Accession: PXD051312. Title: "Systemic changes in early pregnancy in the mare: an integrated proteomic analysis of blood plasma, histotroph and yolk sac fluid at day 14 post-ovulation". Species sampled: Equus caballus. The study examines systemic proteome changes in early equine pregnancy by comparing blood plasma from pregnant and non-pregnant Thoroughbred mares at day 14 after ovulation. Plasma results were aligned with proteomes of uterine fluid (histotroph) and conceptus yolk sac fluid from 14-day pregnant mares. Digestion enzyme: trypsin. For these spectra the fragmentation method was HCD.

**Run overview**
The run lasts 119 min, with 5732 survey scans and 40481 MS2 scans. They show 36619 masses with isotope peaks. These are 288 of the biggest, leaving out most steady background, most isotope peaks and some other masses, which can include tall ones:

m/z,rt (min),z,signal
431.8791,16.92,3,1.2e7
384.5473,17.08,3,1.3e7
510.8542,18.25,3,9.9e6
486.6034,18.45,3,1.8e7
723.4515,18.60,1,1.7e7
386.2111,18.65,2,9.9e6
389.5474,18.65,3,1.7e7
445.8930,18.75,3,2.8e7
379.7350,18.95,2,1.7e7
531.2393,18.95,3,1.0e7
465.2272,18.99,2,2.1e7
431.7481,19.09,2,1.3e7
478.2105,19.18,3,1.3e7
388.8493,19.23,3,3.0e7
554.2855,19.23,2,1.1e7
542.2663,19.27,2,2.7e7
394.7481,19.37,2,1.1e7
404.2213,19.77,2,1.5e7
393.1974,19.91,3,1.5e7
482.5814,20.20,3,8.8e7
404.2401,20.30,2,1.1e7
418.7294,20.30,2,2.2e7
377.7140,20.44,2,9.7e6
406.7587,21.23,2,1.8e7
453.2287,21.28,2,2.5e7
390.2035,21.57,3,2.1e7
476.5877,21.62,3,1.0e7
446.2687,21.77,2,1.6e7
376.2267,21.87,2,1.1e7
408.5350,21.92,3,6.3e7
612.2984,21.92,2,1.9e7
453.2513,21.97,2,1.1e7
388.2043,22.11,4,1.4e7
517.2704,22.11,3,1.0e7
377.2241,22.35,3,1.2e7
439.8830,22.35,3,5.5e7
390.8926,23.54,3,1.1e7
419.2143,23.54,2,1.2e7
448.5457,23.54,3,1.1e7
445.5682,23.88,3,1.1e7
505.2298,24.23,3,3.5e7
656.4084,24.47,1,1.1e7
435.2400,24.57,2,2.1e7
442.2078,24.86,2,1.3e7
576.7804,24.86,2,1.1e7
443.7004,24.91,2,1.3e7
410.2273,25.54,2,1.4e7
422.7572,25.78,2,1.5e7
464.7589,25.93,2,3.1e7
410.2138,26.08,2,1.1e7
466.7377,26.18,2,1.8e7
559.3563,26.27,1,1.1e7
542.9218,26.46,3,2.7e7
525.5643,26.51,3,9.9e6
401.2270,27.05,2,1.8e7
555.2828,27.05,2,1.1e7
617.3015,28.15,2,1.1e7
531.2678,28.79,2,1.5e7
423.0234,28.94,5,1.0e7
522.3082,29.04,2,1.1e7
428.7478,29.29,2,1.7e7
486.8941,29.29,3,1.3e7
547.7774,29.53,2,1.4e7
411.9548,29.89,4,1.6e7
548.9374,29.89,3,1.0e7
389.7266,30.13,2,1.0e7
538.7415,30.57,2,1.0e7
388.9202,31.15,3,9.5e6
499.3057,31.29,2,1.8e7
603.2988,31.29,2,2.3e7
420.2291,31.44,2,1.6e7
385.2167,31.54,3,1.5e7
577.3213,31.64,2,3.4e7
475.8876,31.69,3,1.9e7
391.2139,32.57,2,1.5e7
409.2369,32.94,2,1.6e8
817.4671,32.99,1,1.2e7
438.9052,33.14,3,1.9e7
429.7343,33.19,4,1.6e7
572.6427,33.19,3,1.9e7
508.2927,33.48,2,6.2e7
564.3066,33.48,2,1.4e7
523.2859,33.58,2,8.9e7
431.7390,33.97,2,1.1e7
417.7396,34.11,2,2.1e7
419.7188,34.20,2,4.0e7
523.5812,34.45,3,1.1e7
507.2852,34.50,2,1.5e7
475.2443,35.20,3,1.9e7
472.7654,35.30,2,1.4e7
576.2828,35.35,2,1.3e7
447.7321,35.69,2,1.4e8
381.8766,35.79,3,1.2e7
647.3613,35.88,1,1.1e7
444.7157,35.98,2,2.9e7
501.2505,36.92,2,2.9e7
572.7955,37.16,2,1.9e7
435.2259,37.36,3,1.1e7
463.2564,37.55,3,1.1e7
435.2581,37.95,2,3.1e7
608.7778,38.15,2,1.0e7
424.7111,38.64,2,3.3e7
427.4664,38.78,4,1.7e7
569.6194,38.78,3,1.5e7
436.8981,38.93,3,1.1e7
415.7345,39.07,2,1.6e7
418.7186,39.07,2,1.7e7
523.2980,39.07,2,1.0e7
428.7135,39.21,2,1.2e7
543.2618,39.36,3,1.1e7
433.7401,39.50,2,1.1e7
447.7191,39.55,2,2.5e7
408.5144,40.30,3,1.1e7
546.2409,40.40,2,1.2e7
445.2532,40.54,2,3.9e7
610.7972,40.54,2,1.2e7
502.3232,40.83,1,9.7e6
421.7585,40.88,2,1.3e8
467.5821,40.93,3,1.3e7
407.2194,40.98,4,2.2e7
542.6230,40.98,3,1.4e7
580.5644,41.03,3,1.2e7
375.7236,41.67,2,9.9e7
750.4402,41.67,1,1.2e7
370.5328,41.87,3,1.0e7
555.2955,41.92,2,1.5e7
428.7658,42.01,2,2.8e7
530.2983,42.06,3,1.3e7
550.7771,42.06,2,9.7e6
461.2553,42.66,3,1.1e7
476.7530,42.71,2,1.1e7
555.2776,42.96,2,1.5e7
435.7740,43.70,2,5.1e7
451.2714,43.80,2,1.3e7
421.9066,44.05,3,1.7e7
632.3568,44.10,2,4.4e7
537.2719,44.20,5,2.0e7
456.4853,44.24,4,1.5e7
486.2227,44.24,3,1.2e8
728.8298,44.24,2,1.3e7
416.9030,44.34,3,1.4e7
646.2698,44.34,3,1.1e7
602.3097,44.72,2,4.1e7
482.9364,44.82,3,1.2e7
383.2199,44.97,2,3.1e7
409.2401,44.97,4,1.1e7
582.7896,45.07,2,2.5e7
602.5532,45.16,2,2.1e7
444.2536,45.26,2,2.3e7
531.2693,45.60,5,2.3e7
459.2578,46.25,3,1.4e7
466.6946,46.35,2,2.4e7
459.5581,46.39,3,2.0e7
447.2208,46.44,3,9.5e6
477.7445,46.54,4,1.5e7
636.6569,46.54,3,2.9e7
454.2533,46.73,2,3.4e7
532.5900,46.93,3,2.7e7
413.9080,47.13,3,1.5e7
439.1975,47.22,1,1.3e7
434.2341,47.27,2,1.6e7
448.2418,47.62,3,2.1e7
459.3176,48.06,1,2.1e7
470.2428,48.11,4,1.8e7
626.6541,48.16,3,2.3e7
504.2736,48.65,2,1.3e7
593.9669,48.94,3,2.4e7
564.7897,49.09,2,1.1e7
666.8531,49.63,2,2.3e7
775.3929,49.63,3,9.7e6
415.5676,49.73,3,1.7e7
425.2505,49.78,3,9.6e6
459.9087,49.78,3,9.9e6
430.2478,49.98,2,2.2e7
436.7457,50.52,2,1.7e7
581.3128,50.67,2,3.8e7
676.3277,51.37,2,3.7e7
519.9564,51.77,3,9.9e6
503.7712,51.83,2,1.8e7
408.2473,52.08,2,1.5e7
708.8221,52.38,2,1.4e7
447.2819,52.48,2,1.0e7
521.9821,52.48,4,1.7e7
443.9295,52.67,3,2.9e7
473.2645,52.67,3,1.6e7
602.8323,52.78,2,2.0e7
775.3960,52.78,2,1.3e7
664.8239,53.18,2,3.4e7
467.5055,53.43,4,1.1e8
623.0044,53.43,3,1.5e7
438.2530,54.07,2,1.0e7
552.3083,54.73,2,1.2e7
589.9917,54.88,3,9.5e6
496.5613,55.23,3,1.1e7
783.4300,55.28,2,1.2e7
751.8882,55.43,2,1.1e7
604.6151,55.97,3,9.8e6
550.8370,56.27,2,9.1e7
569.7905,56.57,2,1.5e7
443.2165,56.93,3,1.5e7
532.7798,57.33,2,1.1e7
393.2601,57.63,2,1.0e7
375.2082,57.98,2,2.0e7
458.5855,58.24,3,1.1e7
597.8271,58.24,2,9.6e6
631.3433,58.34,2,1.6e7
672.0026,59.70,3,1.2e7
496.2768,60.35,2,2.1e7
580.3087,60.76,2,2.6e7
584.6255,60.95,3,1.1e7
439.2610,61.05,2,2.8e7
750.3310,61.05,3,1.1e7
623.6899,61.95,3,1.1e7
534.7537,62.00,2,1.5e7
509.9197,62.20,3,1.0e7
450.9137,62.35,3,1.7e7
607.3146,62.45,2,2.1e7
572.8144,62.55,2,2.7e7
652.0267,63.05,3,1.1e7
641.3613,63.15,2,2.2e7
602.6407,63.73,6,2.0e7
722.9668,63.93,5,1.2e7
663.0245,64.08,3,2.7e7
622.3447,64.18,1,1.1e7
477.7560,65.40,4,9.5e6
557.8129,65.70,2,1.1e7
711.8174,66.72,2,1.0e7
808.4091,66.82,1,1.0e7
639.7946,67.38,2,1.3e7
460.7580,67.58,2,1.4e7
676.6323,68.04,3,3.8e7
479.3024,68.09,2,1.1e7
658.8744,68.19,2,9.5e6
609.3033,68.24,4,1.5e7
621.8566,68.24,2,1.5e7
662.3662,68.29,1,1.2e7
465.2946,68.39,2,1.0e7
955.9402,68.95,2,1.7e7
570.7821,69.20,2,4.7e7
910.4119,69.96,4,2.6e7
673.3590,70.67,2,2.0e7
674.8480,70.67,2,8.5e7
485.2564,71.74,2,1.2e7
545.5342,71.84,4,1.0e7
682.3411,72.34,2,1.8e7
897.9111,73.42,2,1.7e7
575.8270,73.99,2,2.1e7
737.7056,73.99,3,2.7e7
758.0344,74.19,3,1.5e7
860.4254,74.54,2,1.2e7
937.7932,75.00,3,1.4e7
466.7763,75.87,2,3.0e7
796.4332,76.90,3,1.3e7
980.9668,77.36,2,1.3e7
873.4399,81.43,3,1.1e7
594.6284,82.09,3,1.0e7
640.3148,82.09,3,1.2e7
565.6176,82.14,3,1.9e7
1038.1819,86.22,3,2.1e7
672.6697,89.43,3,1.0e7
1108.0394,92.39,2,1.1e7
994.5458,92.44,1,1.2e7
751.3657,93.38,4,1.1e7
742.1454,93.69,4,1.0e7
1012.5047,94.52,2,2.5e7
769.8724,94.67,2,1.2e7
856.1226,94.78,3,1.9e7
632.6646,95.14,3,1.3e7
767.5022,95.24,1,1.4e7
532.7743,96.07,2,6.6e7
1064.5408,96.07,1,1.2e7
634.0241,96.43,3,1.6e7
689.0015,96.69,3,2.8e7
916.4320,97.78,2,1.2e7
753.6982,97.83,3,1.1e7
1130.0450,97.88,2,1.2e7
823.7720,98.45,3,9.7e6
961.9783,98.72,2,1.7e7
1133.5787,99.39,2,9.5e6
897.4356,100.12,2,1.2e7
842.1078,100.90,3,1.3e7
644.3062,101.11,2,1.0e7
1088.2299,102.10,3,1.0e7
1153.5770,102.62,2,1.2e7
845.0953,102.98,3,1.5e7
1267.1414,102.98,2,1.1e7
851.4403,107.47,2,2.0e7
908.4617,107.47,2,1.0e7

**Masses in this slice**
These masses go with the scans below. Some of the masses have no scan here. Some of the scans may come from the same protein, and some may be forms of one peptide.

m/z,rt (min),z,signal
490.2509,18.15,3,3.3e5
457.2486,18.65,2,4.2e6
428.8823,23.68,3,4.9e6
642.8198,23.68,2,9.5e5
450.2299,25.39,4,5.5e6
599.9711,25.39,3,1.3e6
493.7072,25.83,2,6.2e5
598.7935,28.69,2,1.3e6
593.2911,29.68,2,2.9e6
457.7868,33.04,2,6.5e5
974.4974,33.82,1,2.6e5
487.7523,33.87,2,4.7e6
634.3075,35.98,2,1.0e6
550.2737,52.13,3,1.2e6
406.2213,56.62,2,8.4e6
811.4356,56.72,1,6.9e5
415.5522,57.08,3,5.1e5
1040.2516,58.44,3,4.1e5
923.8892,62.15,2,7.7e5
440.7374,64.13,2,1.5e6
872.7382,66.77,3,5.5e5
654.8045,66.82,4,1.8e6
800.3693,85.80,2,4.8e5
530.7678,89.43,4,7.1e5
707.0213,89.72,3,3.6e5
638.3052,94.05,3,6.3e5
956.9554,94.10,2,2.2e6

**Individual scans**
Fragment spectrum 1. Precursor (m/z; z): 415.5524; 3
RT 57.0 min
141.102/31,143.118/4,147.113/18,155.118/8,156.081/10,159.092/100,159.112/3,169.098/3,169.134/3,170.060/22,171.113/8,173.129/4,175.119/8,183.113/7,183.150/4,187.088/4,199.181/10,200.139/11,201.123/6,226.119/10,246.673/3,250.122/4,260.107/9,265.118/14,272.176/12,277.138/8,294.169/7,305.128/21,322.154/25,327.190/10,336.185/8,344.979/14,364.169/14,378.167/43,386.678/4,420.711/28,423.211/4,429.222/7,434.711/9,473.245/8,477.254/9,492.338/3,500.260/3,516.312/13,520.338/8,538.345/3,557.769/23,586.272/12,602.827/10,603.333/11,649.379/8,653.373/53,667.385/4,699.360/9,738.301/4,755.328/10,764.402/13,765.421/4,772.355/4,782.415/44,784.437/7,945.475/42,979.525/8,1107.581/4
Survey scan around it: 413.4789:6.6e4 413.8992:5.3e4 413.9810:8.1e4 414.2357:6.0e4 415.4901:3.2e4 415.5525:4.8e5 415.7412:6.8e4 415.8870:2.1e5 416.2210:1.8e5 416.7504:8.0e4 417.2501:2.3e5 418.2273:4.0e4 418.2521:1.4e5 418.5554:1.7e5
Putative peptide: IWYEHRLID
How sure: 98%
Protein: isocitrate dehydrogenase (NADP(+)) (IDH1, A0A9L0TM63)
Peak assignments: 516.312 y4, 653.373 y5, 327.190 y5^2, 782.415 y6, 945.475 y7, 473.245 y7^2, 764.402 y6-H2O, 557.769 y8-NH3^2, 434.711 b6-NH3^2, 272.176 a2, 423.211 int(EHR), 520.338 int(HRLI), 586.272 int(YEHR), 159.092 Imm-W

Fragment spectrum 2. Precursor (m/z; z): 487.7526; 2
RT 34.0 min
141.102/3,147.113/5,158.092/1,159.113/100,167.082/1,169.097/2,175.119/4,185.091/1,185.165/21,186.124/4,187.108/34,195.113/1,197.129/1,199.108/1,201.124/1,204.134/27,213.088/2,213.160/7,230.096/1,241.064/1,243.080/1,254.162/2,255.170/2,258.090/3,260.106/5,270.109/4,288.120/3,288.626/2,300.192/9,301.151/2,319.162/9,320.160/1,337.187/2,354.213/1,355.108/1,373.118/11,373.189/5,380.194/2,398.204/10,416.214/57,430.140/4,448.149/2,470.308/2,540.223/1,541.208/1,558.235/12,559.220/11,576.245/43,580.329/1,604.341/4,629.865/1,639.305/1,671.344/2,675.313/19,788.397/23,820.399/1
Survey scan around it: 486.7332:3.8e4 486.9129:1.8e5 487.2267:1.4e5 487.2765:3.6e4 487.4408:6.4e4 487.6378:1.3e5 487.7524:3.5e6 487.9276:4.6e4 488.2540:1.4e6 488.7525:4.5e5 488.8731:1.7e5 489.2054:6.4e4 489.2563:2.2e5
Putative peptide: SVLVC(+57.02)PDGK
How sure: 99%
Protein: isocitrate dehydrogenase (NADP(+)) (IDH1, A0A9L0TM63)
Peak assignments: 147.113 y1, 204.134 y2, 319.162 y3, 416.214 y4, 576.245 y5, 288.626 y5^2, 675.313 y6, 788.397 y7, 187.108 b2, 300.192 b3, 186.124 y2-H2O, 301.151 y3-H2O, 398.204 y4-H2O, 558.235 y5-H2O, 559.220 y5-NH3, 169.097 b2-H2O, 159.113 a2, 185.091 int(PD-CO), 185.165 int(VL-CO), 213.088 int(PD), 213.160 int(VL), 230.096 int(C(+57.02)P-CO), 258.090 int(C(+57.02)P), 260.106 int(VC(+57.02)), 270.109 int(PDG), 373.118 int(C(+57.02)PD), 373.189 int(LVC(+57.02)), 430.140 int(C(+57.02)PDG)

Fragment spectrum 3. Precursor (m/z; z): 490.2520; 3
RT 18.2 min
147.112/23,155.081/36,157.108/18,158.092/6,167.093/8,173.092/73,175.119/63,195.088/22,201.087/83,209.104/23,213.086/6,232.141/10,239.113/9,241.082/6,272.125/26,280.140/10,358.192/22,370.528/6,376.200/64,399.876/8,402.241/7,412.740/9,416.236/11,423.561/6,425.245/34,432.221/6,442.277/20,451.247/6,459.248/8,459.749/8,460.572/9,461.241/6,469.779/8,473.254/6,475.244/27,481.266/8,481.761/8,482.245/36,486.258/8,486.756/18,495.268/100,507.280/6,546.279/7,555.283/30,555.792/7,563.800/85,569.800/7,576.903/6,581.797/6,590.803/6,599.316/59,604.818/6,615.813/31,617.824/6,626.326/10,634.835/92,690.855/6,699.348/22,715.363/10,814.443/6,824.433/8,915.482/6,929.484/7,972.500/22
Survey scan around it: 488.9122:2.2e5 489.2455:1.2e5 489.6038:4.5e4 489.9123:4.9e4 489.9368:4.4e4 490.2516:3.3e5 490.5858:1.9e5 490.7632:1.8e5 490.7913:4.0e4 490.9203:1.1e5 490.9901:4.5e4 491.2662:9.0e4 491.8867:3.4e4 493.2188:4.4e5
Putative peptide: AEAAHGTVTRHYR
How sure: 99%
Protein: isocitrate dehydrogenase (NADP(+)) (IDH1, A0A9L0TM63)
Peak assignments: 175.119 y1, 475.244 y3, 416.236 y6^2, 495.268 y8^2, 563.800 y9^2, 599.316 y10^2, 634.835 y11^2, 423.561 y11^3, 201.087 b2, 272.125 b3, 157.108 y1-H2O, 158.092 y1-NH3, 715.363 y5-NH3, 915.482 y7-NH3, 972.500 y8-NH3, 486.258 y8-H2O^2, 486.756 y8-NH3^2, 555.283 y9-NH3^2, 590.803 y10-NH3^2, 626.326 y11-NH3^2, 173.092 a2, 167.093 int(HG-CO), 195.088 int(HG), 209.104 int(AH), 280.140 int(AAH)

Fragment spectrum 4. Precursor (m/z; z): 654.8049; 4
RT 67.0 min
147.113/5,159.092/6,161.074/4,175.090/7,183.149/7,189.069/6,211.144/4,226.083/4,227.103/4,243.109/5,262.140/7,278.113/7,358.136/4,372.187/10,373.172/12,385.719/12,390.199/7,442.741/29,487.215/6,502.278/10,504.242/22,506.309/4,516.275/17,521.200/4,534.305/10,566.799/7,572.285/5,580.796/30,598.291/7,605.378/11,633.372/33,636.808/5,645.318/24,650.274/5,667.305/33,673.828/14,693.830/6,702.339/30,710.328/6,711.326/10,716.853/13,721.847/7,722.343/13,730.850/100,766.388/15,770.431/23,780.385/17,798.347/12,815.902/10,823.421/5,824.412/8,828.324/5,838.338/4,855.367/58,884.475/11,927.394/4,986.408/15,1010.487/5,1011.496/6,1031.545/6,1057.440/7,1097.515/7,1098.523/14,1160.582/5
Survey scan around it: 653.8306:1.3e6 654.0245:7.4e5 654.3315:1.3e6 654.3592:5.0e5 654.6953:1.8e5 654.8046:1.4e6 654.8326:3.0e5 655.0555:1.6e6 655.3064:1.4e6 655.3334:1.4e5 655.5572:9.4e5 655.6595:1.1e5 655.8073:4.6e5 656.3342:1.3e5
Putative peptide: RTYLVHNFEEGGGVAMGMYNQDK
How sure: 99%
Protein: isocitrate dehydrogenase (NADP(+)) (IDH1, A0A9L0TM63)
Peak assignments: 147.113 y1, 262.140 y2, 390.199 y3, 504.242 y4, 667.305 y5, 798.347 y6, 855.367 y7, 986.408 y8, 1057.440 y9, 534.305 b4, 633.372 b5, 770.431 b6, 385.719 b6^2, 884.475 b7, 442.741 b7^2, 1031.545 b8, 516.275 b8^2, 1160.582 b9, 580.796 b9^2, 645.318 b10^2, 673.828 b11^2, 702.339 b12^2, 730.850 b13^2, 780.385 b14^2, 815.902 b15^2, 372.187 y3-H2O, 373.172 y3-NH3, 487.215 y4-NH3, 650.274 y5-NH3, 838.338 y7-NH3, 572.285 b9-NH3^2, 636.808 b10-NH3^2, 693.830 b12-NH3^2, 721.847 b13-H2O^2, 722.343 b13-NH3^2, 506.309 a4, 605.378 a5, 161.074 int(MG-CO), 189.069 int(MG), 243.109 int(NQ), 278.113 int(YN), 358.136 int(NQD), 521.200 int(YNQD)

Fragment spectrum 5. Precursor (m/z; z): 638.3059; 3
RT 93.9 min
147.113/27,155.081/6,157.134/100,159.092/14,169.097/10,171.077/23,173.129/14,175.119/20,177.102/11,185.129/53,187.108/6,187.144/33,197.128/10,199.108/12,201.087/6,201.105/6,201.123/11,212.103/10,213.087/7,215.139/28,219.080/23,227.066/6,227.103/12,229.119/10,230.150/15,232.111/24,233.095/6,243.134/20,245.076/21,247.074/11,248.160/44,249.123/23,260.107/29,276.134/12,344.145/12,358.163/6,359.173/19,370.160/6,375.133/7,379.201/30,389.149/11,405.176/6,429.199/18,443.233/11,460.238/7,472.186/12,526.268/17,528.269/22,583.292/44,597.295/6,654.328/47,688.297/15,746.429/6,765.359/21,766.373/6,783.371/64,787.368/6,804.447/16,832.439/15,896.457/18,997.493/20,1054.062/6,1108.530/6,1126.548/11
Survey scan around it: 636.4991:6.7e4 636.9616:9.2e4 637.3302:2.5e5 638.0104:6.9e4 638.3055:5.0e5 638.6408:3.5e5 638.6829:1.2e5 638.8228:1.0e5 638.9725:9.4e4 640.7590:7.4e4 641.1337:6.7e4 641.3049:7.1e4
Putative peptide: ALEDVC(+57.02)VETIEAGFMTK
How sure: 99%
Protein: isocitrate dehydrogenase (NADP(+)) (IDH1, A0A9L0TM63)
Peak assignments: 147.113 y1, 248.160 y2, 379.201 y3, 526.268 y4, 583.292 y5, 654.328 y6, 783.371 y7, 896.457 y8, 1126.548 y10, 185.129 b2, 429.199 b4, 528.269 b5, 688.297 b6, 787.368 b7, 230.150 y2-H2O, 765.359 y7-H2O, 1108.530 y10-H2O, 157.134 a2, 187.144 int(TI-CO), 197.128 int(TI-H2O), 201.087 int(EA), 201.123 int(VE-CO), 215.139 int(TI), 227.066 int(ED-H2O), 229.119 int(VE), 232.111 int(VC(+57.02)-CO), 233.095 int(MT), 243.134 int(LE), 245.076 int(ED), 260.107 int(VC(+57.02)), 276.134 int(AGF), 344.145 int(EDV), 358.163 int(LED), 359.173 int(VC(+57.02)V), 375.133 int(DVC(+57.02)), 389.149 int(C(+57.02)VE), 405.176 int(EAGF)

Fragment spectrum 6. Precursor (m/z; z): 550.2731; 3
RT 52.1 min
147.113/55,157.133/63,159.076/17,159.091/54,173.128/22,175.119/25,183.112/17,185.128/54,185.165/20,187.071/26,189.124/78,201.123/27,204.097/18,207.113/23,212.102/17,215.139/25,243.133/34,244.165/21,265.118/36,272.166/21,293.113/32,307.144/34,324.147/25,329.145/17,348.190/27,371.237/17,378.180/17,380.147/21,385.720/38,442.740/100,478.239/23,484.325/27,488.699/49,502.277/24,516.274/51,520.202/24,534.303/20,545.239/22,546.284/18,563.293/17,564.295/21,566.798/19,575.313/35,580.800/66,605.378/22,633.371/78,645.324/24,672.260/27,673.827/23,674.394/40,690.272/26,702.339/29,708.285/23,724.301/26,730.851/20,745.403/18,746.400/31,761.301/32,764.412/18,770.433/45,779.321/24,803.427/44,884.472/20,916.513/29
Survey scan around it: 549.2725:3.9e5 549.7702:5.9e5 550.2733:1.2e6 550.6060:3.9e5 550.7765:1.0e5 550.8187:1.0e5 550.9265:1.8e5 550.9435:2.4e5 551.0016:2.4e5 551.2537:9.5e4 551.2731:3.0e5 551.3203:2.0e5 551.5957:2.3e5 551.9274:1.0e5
Relative to scan 4, this peptide measures about 967.39 Da lighter. The peaks in common include scan 4's b7, b7^2, b8^2, b9^2, b10^2, b11^2, b12^2 and b13^2.
Putative peptide: RTYLVHNFEEGGGVA
How sure: 99%
Protein: isocitrate dehydrogenase (NADP(+)) (IDH1, A0A9L0TM63)
Peak assignments: 189.124 y2, 534.303 b4, 633.371 b5, 770.433 b6, 385.720 b6^2, 884.472 b7, 442.740 b7^2, 516.274 b8^2, 580.800 b9^2, 645.324 b10^2, 673.827 b11^2, 702.339 b12^2, 730.851 b13^2, 605.378 a5, 520.202 int(NFEE)

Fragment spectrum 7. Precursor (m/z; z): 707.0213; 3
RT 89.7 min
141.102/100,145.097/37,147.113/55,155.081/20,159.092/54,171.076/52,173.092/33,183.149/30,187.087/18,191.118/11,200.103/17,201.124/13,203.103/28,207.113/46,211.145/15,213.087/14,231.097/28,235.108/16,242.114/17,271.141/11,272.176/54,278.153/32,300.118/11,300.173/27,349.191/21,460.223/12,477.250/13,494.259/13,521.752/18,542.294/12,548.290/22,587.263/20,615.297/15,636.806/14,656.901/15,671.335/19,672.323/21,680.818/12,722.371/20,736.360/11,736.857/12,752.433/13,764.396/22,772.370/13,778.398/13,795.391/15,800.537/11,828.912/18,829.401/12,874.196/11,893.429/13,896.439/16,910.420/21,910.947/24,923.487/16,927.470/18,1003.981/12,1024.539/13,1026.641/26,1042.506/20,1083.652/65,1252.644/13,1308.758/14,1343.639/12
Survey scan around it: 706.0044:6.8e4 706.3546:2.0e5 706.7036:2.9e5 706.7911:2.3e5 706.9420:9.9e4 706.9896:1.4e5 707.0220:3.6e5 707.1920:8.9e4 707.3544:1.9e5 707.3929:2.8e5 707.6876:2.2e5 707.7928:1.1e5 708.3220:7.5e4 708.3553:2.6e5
Putative peptide: IWYEHRLIDDMVAQAMK
How sure: 99%
Protein: isocitrate dehydrogenase (NADP(+)) (IDH1, A0A9L0TM63)
Peak assignments: 147.113 y1, 278.153 y2, 349.191 y3, 477.250 y4, 548.290 y5, 778.398 y7, 893.429 y8, 764.396 y13^2, 828.912 y14^2, 300.173 b2, 671.335 b10^2, 736.857 b11^2, 460.223 y4-NH3, 272.176 a2, 271.141 int(AQA), 159.092 Imm-W

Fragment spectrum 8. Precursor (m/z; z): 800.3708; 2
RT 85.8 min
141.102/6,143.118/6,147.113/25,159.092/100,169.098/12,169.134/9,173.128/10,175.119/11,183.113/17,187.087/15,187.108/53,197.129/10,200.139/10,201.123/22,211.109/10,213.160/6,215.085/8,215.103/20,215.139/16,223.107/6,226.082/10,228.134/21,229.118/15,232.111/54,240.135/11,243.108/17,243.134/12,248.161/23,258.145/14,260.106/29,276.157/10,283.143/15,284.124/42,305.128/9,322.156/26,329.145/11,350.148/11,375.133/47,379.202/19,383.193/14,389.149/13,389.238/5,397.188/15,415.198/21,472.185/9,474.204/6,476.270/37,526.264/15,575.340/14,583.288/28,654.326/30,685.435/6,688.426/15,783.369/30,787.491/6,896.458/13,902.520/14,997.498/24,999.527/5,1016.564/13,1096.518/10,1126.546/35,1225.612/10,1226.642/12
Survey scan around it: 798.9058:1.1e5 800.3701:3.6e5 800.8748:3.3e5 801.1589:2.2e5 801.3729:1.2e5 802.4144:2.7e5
Against scan 5, the neutral mass is about 313.17 Da lighter. Recurring here: scan 5's y2, y3, y4, y5, y6, y7, y8 and y10. Moved by the same mass: scan 5's b5 to 215.103 (b2 here), b6 to 375.133 (b3 here), b7 to 474.204 (b4 here).
Putative peptide: DVC(+57.02)VETIEAGFMTK
How sure: 99%
Protein: isocitrate dehydrogenase (NADP(+)) (IDH1, A0A9L0TM63)
Peak assignments: 147.113 y1, 248.161 y2, 379.202 y3, 526.264 y4, 583.288 y5, 654.326 y6, 783.369 y7, 896.458 y8, 997.498 y9, 1126.546 y10, 1225.612 y11, 215.103 b2, 375.133 b3, 474.204 b4, 187.108 a2, 389.149 int(C(+57.02)VE)

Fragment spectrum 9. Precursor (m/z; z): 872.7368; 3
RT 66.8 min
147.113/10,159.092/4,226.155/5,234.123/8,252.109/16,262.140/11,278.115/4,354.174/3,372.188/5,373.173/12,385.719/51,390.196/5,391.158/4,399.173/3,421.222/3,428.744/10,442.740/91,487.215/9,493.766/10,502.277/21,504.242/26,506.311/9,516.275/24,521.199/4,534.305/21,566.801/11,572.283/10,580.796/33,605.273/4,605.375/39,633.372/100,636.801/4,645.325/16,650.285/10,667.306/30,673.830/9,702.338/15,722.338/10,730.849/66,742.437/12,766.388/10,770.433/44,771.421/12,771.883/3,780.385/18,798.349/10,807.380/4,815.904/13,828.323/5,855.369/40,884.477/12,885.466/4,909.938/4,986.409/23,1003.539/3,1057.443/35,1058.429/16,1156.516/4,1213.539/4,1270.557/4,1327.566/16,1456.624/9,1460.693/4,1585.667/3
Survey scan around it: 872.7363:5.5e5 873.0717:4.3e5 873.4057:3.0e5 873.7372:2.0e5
Same neutral mass as scan 4, at another charge and at about the same time. The peaks in common include scan 4's y2, y3, y4, y5, y6, y7, y8 and y9.
Putative peptide: RTYLVHNFEEGGGVAMGMYNQDK
How sure: 99%
Protein: isocitrate dehydrogenase (NADP(+)) (IDH1, A0A9L0TM63)
Peak assignments: 147.113 y1, 262.140 y2, 390.196 y3, 504.242 y4, 667.306 y5, 798.349 y6, 855.369 y7, 986.409 y8, 1057.443 y9, 1156.516 y10, 1213.539 y11, 1270.557 y12, 1327.566 y13, 1456.624 y14, 1585.667 y15, 421.222 b3, 534.305 b4, 633.372 b5, 770.433 b6, 385.719 b6^2, 884.477 b7, 442.740 b7^2, 516.275 b8^2, 580.796 b9^2, 645.325 b10^2, 673.830 b11^2, 702.338 b12^2, 1460.693 b13, 730.849 b13^2, 780.385 b14^2, 815.904 b15^2, 909.938 b17^2, 372.188 y3-H2O, 373.173 y3-NH3, 487.215 y4-NH3, 650.285 y5-NH3, 572.283 b9-NH3^2, 636.801 b10-NH3^2, 722.338 b13-NH3^2, 506.311 a4, 605.375 a5, 742.437 a6, 252.109 int(HN), 278.115 int(YN), 521.199 int(YNQD)

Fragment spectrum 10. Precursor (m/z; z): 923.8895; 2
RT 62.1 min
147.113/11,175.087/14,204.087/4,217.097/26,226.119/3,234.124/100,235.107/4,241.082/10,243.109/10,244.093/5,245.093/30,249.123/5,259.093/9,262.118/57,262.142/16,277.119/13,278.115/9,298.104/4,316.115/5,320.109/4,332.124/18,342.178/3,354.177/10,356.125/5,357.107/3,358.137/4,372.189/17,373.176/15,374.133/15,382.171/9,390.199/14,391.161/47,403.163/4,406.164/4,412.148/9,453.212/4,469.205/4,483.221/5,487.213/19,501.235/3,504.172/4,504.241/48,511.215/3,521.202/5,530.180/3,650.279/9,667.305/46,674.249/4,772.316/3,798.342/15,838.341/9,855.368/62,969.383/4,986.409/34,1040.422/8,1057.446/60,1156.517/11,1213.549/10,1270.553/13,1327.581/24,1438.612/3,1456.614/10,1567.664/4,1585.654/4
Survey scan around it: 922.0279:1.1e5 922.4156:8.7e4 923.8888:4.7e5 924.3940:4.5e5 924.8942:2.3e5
Compared with scan 9, this peptide measures about 769.42 Da lighter. The peaks in common include scan 9's y7, y8, y9, y10, y11, y12, y13 and y14.
Putative peptide: NFEEGGGVAMGMYNQDK
How sure: 99%
Protein: isocitrate dehydrogenase (NADP(+)) (IDH1, A0A9L0TM63)
Peak assignments: 147.113 y1, 262.142 y2, 390.199 y3, 504.241 y4, 667.305 y5, 798.342 y6, 855.368 y7, 986.409 y8, 1057.446 y9, 1156.517 y10, 1213.549 y11, 1270.553 y12, 1327.581 y13, 1456.614 y14, 262.118 b2, 391.161 b3, 1585.654 b15, 372.189 y3-H2O, 373.176 y3-NH3, 487.213 y4-NH3, 650.279 y5-NH3, 838.341 y7-NH3, 969.383 y8-NH3, 1040.422 y9-NH3, 1438.612 y14-H2O, 1567.664 y15-H2O, 245.093 b2-NH3, 374.133 b3-NH3, 674.249 b7-NH3, 772.316 b8-H2O, 234.124 a2, 241.082 int(EE-H2O), 243.109 int(NQ), 244.093 int(QD), 249.123 int(FE-CO), 259.093 int(EE), 277.119 int(FE), 278.115 int(YN), 298.104 int(EEG-H2O), 316.115 int(EEG), 320.109 int(MGM), 358.137 int(NQD), 406.164 int(FEE), 521.202 int(YNQD)

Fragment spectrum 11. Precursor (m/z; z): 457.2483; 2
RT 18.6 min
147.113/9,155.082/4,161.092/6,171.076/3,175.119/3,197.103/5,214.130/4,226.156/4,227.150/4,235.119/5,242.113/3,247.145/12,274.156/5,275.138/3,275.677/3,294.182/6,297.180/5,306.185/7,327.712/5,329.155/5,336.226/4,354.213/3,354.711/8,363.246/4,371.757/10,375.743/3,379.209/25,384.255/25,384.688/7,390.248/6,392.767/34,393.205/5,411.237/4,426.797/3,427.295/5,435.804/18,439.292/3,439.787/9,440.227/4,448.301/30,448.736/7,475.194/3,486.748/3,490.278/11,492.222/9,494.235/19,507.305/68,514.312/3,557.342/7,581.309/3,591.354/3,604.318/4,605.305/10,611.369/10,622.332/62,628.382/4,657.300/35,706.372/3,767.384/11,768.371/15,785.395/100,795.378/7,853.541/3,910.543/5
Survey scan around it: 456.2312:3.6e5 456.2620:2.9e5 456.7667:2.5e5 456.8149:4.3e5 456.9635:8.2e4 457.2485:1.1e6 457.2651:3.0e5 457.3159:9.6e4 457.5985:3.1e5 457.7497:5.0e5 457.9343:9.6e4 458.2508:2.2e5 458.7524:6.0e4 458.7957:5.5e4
Putative peptide: KYDGRFK
How sure: 99%
Protein: isocitrate dehydrogenase (NADP(+)) (IDH1, A0A9L0TM63)
Peak assignments: 147.113 y1, 294.182 y2, 507.305 y4, 622.332 y5, 785.395 y6, 393.205 y6^2, 767.384 b6, 490.278 y4-NH3, 604.318 y5-H2O, 605.305 y5-NH3, 768.371 y6-NH3, 384.688 y6-NH3^2, 274.156 b2-H2O, 275.138 b2-NH3, 448.736 p-NH3^2, 214.130 int(GR), 329.155 int(DGR), 492.222 int(YDGR)

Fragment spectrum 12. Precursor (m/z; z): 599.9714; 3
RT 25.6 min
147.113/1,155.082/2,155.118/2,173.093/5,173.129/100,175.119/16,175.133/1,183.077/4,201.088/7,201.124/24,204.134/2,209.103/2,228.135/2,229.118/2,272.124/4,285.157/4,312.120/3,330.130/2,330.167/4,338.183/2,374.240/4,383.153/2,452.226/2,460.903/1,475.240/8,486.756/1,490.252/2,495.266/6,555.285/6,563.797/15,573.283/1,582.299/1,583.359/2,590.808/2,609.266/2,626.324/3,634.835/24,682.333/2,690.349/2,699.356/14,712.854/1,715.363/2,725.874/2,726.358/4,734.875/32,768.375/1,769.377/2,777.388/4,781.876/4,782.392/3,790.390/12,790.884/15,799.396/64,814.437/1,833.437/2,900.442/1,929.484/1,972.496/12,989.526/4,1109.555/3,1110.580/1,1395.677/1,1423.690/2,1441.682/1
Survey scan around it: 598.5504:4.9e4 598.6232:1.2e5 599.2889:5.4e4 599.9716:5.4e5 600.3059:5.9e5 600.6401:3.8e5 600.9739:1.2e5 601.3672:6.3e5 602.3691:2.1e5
Against scan 3, this peptide measures about 329.16 Da heavier. Shared peaks include scan 3's y1, y3, y8^2, y9^2 and y11^2.
Putative peptide: TVEAEAAHGTVTRHYR
How sure: 99%
Protein: isocitrate dehydrogenase (NADP(+)) (IDH1, A0A9L0TM63)
Peak assignments: 175.119 y1, 338.183 y2, 475.240 y3, 989.526 y8, 495.266 y8^2, 563.797 y9^2, 634.835 y11^2, 699.356 y12^2, 734.875 y13^2, 490.252 y13^3, 799.396 y14^2, 201.124 b2, 330.167 b3, 715.363 y5-NH3, 814.437 y6-NH3, 972.496 y8-NH3, 486.756 y8-NH3^2, 1109.555 y9-NH3, 555.285 y9-NH3^2, 590.808 y10-NH3^2, 626.324 y11-NH3^2, 690.349 y12-H2O^2, 725.874 y13-H2O^2, 726.358 y13-NH3^2, 790.390 y14-H2O^2, 790.884 y14-NH3^2, 173.129 a2, 173.093 int(EA-CO), 183.077 int(EA-H2O), 201.088 int(EA), 209.103 int(AH), 229.118 int(VE), 272.124 int(AEA), 312.120 int(EAE-H2O), 330.130 int(EAE)

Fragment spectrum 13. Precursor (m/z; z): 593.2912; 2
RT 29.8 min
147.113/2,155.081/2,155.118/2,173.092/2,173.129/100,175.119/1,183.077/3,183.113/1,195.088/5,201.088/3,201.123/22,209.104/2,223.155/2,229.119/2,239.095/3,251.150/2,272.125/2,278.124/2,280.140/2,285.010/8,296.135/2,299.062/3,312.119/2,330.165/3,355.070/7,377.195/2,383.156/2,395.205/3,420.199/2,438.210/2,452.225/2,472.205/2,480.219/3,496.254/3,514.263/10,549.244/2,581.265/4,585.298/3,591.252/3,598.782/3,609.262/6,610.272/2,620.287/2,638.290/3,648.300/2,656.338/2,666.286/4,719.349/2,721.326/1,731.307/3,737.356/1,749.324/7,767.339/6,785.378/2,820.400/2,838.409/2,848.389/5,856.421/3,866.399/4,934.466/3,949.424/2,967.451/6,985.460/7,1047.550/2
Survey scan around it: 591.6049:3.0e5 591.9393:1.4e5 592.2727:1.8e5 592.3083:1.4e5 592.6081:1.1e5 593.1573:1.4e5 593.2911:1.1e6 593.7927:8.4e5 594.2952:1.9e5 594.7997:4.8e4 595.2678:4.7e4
Putative peptide: TVEAEAAHGTVT
How sure: 99%
Protein: isocitrate dehydrogenase (NADP(+)) (IDH1, A0A9L0TM63)
Peak assignments: 514.263 y5, 585.298 y6, 656.338 y7, 785.378 y8, 856.421 y9, 985.460 y10, 201.123 b2, 330.165 b3, 866.399 b9, 967.451 b10, 496.254 y5-H2O, 838.409 y9-H2O, 183.113 b2-H2O, 848.389 b9-H2O, 173.129 a2, 173.092 int(EA-CO), 183.077 int(EA-H2O), 195.088 int(HG), 201.088 int(EA), 209.104 int(AH), 229.119 int(VE), 272.125 int(AEA), 278.124 int(HGT-H2O), 280.140 int(AAH), 296.135 int(HGT), 395.205 int(HGTV)

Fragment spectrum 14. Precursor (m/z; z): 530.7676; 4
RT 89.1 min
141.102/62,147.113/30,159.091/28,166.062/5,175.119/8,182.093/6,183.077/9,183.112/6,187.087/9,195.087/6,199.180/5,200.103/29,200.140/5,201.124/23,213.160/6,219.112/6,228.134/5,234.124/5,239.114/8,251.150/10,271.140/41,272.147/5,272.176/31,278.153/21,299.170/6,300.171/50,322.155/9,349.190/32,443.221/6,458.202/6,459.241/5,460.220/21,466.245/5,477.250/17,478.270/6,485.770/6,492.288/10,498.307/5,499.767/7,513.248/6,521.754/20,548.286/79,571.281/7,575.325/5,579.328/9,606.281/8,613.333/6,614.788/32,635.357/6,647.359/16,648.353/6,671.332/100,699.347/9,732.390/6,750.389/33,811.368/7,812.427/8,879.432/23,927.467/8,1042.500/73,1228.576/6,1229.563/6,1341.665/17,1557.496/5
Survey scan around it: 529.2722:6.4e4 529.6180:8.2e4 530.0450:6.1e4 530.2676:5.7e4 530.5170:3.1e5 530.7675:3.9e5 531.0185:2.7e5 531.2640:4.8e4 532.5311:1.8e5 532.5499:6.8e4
Putative peptide: IWYEHRLIDDMVAQAMK at M+1
How sure: 99%
Protein: isocitrate dehydrogenase (NADP(+)) (IDH1, A0A9L0TM63)
Peak assignments: 147.113 y1, 278.153 y2, 349.190 y3, 477.250 y4, 548.286 y5, 647.359 y6, 300.171 b2, 443.221 b6^2, 499.767 b7^2, 1341.665 b10, 671.332 b10^2, 459.241 y4-H2O, 460.220 y4-NH3, 272.176 a2, 200.103 int(AQ), 271.140 int(AQA), 299.170 int(VAQ), 498.307 int(RLID), 159.091 Imm-W

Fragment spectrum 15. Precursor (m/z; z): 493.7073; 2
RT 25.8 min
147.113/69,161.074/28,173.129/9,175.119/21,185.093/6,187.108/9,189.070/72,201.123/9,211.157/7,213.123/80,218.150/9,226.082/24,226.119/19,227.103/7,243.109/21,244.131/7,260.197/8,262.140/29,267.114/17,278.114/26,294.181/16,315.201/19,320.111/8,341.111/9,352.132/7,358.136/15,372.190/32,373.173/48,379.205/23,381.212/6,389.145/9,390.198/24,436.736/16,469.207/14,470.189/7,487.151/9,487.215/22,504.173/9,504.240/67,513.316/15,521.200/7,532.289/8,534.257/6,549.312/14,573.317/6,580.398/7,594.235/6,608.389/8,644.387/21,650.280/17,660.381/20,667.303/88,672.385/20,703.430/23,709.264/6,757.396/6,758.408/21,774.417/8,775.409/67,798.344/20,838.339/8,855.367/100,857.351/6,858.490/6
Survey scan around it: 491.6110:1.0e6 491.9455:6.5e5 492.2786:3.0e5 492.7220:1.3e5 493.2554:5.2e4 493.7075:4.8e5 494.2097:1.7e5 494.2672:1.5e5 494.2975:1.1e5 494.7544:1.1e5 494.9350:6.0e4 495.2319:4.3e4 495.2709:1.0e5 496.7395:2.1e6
Against scan 10, the neutral mass is about 860.36 Da lighter. Recurring here: scan 10's y1, y2, y3, y4, y5, y6 and y7.
Putative peptide: MGMYNQDK
How sure: 99%
Protein: isocitrate dehydrogenase (NADP(+)) (IDH1, A0A9L0TM63)
Peak assignments: 147.113 y1, 262.140 y2, 390.198 y3, 504.240 y4, 667.303 y5, 798.344 y6, 855.367 y7, 189.070 b2, 320.111 b3, 244.131 y2-H2O, 372.190 y3-H2O, 373.173 y3-NH3, 487.215 y4-NH3, 650.280 y5-NH3, 838.339 y7-NH3, 161.074 a2, 243.109 int(NQ), 278.114 int(YN), 352.132 int(GMY), 358.136 int(NQD), 521.200 int(YNQD)

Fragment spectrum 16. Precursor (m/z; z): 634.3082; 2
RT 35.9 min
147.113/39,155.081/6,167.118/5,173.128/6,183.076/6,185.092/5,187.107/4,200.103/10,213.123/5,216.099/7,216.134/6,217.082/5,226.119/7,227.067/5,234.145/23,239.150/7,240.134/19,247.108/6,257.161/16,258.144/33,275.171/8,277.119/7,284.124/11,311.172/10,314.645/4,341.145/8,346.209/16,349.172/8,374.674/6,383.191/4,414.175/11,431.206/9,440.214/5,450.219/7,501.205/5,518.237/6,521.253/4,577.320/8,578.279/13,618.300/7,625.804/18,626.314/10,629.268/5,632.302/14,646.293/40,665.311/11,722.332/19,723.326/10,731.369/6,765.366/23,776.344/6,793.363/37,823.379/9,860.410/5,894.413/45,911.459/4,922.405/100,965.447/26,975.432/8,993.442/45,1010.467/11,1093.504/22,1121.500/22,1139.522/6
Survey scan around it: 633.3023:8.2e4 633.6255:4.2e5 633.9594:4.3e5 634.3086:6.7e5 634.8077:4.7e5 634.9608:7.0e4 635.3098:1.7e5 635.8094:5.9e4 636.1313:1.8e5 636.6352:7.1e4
Putative peptide: (-17.03)-QYRSQFEAQK
How sure: 99%
Protein: isocitrate dehydrogenase (NADP(+)) (IDH1, A0A9L0TM63)
Peak assignments: 147.113 y1, 275.171 y2, 346.209 y3, 431.206 b3, 518.237 b4, 646.293 b5, 793.363 b6, 922.405 b7, 993.442 b8, 1121.500 b9, 257.161 y2-H2O, 258.144 y2-NH3, 414.175 b3-NH3, 501.205 b4-NH3, 629.268 b5-NH3, 314.645 b5-H2O^2, 776.344 b6-NH3, 975.432 b8-H2O, 247.108 a2, 618.300 a5, 765.366 a6, 894.413 a7, 965.447 a8, 1093.504 a9, 200.103 int(AQ), 216.099 int(SQ), 277.119 int(FE)

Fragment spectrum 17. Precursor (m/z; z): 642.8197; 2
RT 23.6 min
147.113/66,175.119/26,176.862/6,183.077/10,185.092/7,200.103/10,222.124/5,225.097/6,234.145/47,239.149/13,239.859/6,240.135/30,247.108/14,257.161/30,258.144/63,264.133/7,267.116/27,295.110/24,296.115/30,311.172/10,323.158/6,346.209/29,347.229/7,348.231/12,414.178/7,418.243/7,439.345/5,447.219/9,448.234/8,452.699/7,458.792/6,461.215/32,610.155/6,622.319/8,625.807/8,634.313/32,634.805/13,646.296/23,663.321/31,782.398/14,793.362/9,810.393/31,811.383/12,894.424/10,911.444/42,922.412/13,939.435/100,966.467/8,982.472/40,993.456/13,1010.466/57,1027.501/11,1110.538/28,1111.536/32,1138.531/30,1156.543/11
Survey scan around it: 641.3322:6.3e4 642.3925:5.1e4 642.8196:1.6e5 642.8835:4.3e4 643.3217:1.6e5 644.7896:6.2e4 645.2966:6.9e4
Relative to scan 16, the neutral mass is about 17.02 Da heavier. The peaks in common include scan 16's y1 and y3. Moved by the same mass: that scan's b3 to 448.234, b5 to 663.321, b6 to 810.393, b7 to 939.435, b8 to 1010.466.
Putative peptide: QYRSQFEAQK
How sure: 99%
Protein: isocitrate dehydrogenase (NADP(+)) (IDH1, A0A9L0TM63)
Peak assignments: 147.113 y1, 346.209 y3, 622.319 y5, 448.234 b3, 663.321 b5, 810.393 b6, 939.435 b7, 1010.466 b8, 1138.531 b9, 257.161 y2-H2O, 258.144 y2-NH3, 646.296 b5-NH3, 323.158 b5-H2O^2, 793.362 b6-NH3, 922.412 b7-NH3, 461.215 b7-H2O^2, 993.456 b8-NH3, 264.133 a2, 782.398 a6, 911.444 a7, 982.472 a8, 1110.538 a9, 634.313 p-NH3^2, 200.103 int(AQ), 1111.536 a9 iso1

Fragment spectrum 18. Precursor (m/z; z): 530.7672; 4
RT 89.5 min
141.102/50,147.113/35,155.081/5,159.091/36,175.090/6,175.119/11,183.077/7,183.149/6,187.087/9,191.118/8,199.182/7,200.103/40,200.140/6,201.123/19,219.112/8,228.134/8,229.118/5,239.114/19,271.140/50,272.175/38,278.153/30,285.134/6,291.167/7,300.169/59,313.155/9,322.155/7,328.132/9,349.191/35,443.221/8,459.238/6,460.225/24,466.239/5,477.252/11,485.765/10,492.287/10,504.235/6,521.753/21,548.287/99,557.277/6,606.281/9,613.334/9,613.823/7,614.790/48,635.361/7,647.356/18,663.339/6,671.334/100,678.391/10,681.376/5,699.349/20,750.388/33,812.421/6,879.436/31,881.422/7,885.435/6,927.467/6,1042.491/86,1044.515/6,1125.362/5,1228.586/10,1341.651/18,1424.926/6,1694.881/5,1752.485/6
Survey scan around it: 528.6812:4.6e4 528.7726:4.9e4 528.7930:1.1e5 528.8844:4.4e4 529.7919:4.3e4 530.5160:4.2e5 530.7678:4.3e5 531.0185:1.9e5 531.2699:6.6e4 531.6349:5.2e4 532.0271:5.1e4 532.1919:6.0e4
Putative peptide: IWYEHRLIDDMVAQAMK at M+1
How sure: 99%
Protein: isocitrate dehydrogenase (NADP(+)) (IDH1, A0A9L0TM63)
Peak assignments: 147.113 y1, 278.153 y2, 349.191 y3, 477.252 y4, 548.287 y5, 647.356 y6, 300.169 b2, 885.435 b6, 443.221 b6^2, 613.823 b9^2, 1341.651 b10, 671.334 b10^2, 459.238 y4-H2O, 460.225 y4-NH3, 272.175 a2, 200.103 int(AQ), 201.123 int(ID-CO), 229.118 int(ID), 271.140 int(AQA), 159.091 Imm-W

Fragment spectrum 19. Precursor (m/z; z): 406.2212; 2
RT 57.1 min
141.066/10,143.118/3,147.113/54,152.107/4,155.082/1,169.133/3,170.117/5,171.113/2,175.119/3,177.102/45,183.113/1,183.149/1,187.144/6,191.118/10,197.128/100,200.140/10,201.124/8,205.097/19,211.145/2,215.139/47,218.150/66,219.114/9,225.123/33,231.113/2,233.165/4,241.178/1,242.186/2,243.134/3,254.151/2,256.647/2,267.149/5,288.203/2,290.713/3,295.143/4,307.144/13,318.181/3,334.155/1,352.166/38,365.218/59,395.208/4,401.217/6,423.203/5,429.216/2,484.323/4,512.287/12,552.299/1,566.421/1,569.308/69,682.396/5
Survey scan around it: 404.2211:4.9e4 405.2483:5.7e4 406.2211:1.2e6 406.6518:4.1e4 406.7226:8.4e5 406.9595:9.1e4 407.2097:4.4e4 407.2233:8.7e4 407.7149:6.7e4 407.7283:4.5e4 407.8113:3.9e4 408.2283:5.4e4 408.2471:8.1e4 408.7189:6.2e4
Putative peptide: ELGFFAK
How sure: 99%
Protein: isocitrate dehydrogenase (NADP(+)) (IDH1, A0A9L0TM63)
Peak assignments: 147.113 y1, 218.150 y2, 365.218 y3, 512.287 y4, 256.647 y4^2, 569.308 y5, 682.396 y6, 243.134 b2, 200.140 y2-H2O, 201.124 y2-NH3, 225.123 b2-H2O, 429.216 b4-H2O, 215.139 a2, 143.118 int(LG-CO), 171.113 int(LG), 177.102 int(GF-CO), 191.118 int(FA-CO), 205.097 int(GF), 219.114 int(FA), 267.149 int(FF-CO), 295.143 int(FF), 318.181 int(LGF), 352.166 int(GFF), 423.203 int(GFFA)

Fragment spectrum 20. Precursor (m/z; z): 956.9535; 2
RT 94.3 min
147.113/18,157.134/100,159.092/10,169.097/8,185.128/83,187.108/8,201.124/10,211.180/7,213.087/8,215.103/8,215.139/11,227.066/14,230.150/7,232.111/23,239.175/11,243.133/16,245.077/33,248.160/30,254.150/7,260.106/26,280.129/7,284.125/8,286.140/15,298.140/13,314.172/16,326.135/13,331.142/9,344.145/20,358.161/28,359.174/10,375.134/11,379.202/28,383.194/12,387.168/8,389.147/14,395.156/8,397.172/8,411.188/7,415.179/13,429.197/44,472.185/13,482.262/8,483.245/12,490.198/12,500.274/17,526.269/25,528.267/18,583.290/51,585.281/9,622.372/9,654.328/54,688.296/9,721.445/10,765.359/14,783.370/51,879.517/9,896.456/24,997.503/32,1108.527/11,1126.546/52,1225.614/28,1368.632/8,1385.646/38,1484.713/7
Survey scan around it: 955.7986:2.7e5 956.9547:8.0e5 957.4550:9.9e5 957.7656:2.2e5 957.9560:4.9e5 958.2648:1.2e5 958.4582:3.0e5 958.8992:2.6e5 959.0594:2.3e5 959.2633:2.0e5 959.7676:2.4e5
The same neutral mass as scan 5, at another charge and at about the same time. Recurring here: scan 5's y2, y3, y4, y5, y6, y7, y8 and y10.
Putative peptide: ALEDVC(+57.02)VETIEAGFMTK
How sure: 99%
Protein: isocitrate dehydrogenase (NADP(+)) (IDH1, A0A9L0TM63)
Peak assignments: 147.113 y1, 248.160 y2, 379.202 y3, 526.269 y4, 583.290 y5, 654.328 y6, 783.370 y7, 896.456 y8, 997.503 y9, 1126.546 y10, 1225.614 y11, 1385.646 y12, 1484.713 y13, 185.128 b2, 314.172 b3, 429.197 b4, 528.267 b5, 688.296 b6, 230.150 y2-H2O, 765.359 y7-H2O, 1108.527 y10-H2O, 411.188 b4-H2O, 157.134 a2, 500.274 a5, 187.108 int(DV-CO), 215.103 int(DV), 215.139 int(TI), 227.066 int(ED-H2O), 232.111 int(VC(+57.02)-CO), 243.133 int(LE), 245.077 int(ED), 260.106 int(VC(+57.02)), 326.135 int(EDV-H2O), 344.145 int(EDV), 358.161 int(LED), 359.174 int(VC(+57.02)V), 375.134 int(DVC(+57.02)), 389.147 int(C(+57.02)VE), 490.198 int(C(+57.02)VET)

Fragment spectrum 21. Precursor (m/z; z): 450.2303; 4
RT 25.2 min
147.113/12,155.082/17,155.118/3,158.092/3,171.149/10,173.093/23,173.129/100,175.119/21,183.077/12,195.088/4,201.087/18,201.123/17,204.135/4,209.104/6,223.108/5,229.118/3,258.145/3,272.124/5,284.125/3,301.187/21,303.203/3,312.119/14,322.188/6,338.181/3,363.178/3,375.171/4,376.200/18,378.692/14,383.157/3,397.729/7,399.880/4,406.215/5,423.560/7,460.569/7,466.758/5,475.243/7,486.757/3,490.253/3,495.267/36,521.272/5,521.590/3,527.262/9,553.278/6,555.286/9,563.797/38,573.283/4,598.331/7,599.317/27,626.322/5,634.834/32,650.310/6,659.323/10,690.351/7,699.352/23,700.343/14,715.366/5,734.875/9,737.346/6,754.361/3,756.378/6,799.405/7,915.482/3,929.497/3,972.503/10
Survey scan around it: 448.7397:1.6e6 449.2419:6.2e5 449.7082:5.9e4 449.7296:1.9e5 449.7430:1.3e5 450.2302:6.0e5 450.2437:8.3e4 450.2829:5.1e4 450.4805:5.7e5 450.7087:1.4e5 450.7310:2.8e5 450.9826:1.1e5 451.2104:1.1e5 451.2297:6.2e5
The same neutral mass as scan 12, in a different charge state and at about the same time. Recurring here: scan 12's y2, y3, y8^2, y9^2, y11^2, y12^2, y13^2 and y13^3.
Putative peptide: TVEAEAAHGTVTRHYR
How sure: 99%
Protein: isocitrate dehydrogenase (NADP(+)) (IDH1, A0A9L0TM63)
Peak assignments: 175.119 y1, 338.181 y2, 475.243 y3, 466.758 y7^2, 495.267 y8^2, 563.797 y9^2, 376.200 y9^3, 599.317 y10^2, 399.880 y10^3, 634.834 y11^2, 423.560 y11^3, 699.352 y12^2, 734.875 y13^2, 490.253 y13^3, 201.123 b2, 158.092 y1-NH3, 715.366 y5-NH3, 915.482 y7-NH3, 972.503 y8-NH3, 486.757 y8-NH3^2, 555.286 y9-NH3^2, 626.322 y11-NH3^2, 690.351 y12-H2O^2, 173.129 a2, 173.093 int(EA-CO), 183.077 int(EA-H2O), 195.088 int(HG), 201.087 int(EA), 209.104 int(AH), 229.118 int(VE), 258.145 int(GTV), 272.124 int(AEA)

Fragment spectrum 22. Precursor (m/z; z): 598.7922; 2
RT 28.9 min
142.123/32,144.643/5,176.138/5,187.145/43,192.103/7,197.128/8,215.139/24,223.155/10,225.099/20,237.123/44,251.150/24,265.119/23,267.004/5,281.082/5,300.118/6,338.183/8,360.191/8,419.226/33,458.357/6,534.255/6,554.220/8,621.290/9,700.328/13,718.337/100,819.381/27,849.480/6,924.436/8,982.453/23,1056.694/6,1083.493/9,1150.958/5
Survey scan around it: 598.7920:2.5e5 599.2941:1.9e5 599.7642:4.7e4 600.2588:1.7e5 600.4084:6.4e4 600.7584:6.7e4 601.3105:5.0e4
Putative peptide: ITYTPSDGSQK
How sure: 99%
Protein: isocitrate dehydrogenase (NADP(+)) (IDH1, A0A9L0TM63)
Peak assignments: 419.226 y4, 534.255 y5, 621.290 y6, 718.337 y7, 819.381 y8, 982.453 y9, 1083.493 y10, 215.139 b2, 700.328 y7-H2O, 197.128 b2-H2O, 360.191 b3-H2O, 187.145 a2, 237.123 int(TY-CO), 265.119 int(TY), 300.118 int(PSD)

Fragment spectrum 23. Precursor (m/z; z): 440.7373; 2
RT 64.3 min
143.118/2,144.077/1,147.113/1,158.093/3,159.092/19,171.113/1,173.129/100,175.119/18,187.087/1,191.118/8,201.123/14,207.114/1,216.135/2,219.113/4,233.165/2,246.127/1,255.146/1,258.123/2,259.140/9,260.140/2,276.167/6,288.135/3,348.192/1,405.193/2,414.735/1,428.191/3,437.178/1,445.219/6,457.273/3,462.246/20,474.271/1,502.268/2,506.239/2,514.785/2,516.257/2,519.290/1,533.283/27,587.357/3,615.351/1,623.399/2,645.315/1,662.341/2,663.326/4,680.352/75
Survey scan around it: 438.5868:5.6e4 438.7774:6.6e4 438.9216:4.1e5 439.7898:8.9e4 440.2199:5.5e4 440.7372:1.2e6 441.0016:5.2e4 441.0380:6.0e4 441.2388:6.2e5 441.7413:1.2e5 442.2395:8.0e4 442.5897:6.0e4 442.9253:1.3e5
Putative peptide: SIFAWTR
How sure: 99%
Protein: isocitrate dehydrogenase (NADP(+)) (IDH1, A0A9L0TM63)
Peak assignments: 175.119 y1, 276.167 y2, 462.246 y3, 533.283 y4, 680.352 y5, 201.123 b2, 348.192 b3, 158.093 y1-NH3, 259.140 y2-NH3, 445.219 y3-NH3, 516.257 y4-NH3, 662.341 y5-H2O, 663.326 y5-NH3, 173.129 a2, 191.118 int(FA-CO), 219.113 int(FA), 258.123 int(AW), 260.140 int(WT-CO), 288.135 int(WT), 405.193 int(FAW), 506.239 int(FAWT), 159.092 Imm-W

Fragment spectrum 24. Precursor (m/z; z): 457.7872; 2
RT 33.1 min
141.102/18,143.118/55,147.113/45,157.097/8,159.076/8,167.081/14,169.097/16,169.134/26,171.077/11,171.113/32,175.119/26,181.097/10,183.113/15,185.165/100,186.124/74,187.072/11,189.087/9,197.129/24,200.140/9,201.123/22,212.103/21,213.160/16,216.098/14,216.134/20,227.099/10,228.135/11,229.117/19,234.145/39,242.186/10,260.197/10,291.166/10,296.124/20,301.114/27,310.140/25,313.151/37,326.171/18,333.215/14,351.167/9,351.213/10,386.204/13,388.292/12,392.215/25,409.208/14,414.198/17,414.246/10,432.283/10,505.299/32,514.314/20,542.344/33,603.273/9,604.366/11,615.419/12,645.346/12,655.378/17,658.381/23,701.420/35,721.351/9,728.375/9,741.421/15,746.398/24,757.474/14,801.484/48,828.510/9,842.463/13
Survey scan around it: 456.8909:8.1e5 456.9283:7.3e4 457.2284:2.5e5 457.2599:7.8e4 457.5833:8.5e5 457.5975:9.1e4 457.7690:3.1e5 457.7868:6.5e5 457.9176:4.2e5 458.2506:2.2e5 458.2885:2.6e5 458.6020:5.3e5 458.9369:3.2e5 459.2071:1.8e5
Putative peptide: LGENLKIK
How sure: 99%
Protein: isocitrate dehydrogenase (NADP(+)) (IDH1, A0A9L0TM63)
Peak assignments: 147.113 y1, 260.197 y2, 388.292 y3, 615.419 y5, 801.484 y7, 171.113 b2, 414.198 b4, 655.378 b6, 242.186 y2-H2O, 143.118 a2, 386.204 a4

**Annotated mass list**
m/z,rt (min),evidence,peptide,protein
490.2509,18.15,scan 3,AEAAHGTVTRHYR,IDH1
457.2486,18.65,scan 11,KYDGRFK,IDH1
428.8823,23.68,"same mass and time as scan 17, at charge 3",QYRSQFEAQK,IDH1
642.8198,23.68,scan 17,QYRSQFEAQK,IDH1
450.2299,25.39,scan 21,TVEAEAAHGTVTRHYR,IDH1
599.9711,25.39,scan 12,TVEAEAAHGTVTRHYR,IDH1
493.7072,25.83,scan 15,MGMYNQDK,IDH1
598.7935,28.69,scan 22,ITYTPSDGSQK,IDH1
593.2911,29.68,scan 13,TVEAEAAHGTVT,IDH1
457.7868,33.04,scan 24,LGENLKIK,IDH1
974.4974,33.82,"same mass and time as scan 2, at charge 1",SVLVC(+57.02)PDGK,IDH1
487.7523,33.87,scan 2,SVLVC(+57.02)PDGK,IDH1
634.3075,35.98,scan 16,(-17.03)-QYRSQFEAQK,IDH1
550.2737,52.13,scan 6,RTYLVHNFEEGGGVA,IDH1
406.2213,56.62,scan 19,ELGFFAK,IDH1
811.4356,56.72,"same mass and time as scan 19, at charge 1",ELGFFAK,IDH1
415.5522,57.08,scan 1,IWYEHRLID,IDH1
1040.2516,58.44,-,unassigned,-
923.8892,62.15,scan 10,NFEEGGGVAMGMYNQDK,IDH1
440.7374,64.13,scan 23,SIFAWTR,IDH1
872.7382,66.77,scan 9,RTYLVHNFEEGGGVAMGMYNQDK,IDH1
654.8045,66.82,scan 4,RTYLVHNFEEGGGVAMGMYNQDK,IDH1
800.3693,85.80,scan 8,DVC(+57.02)VETIEAGFMTK,IDH1
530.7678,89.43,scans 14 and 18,IWYEHRLIDDMVAQAMK at M+1,IDH1
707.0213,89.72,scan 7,IWYEHRLIDDMVAQAMK,IDH1
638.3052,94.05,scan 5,ALEDVC(+57.02)VETIEAGFMTK,IDH1
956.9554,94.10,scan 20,ALEDVC(+57.02)VETIEAGFMTK,IDH1

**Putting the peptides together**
- Scans 1, 2, 3, 4, 5, 6, 7, 8, 9, 10, 11, 12, 13, 14, 15, 16, 17, 18, 19, 20, 21, 22, 23 and 24: 18 peptides of isocitrate dehydrogenase (NADP(+)) (IDH1, A0A9L0TM63). These scans cover residues 381-414, 445-451, 461-487, 520-544, 559-565, 578-601 and 628-635 of its 641 residues.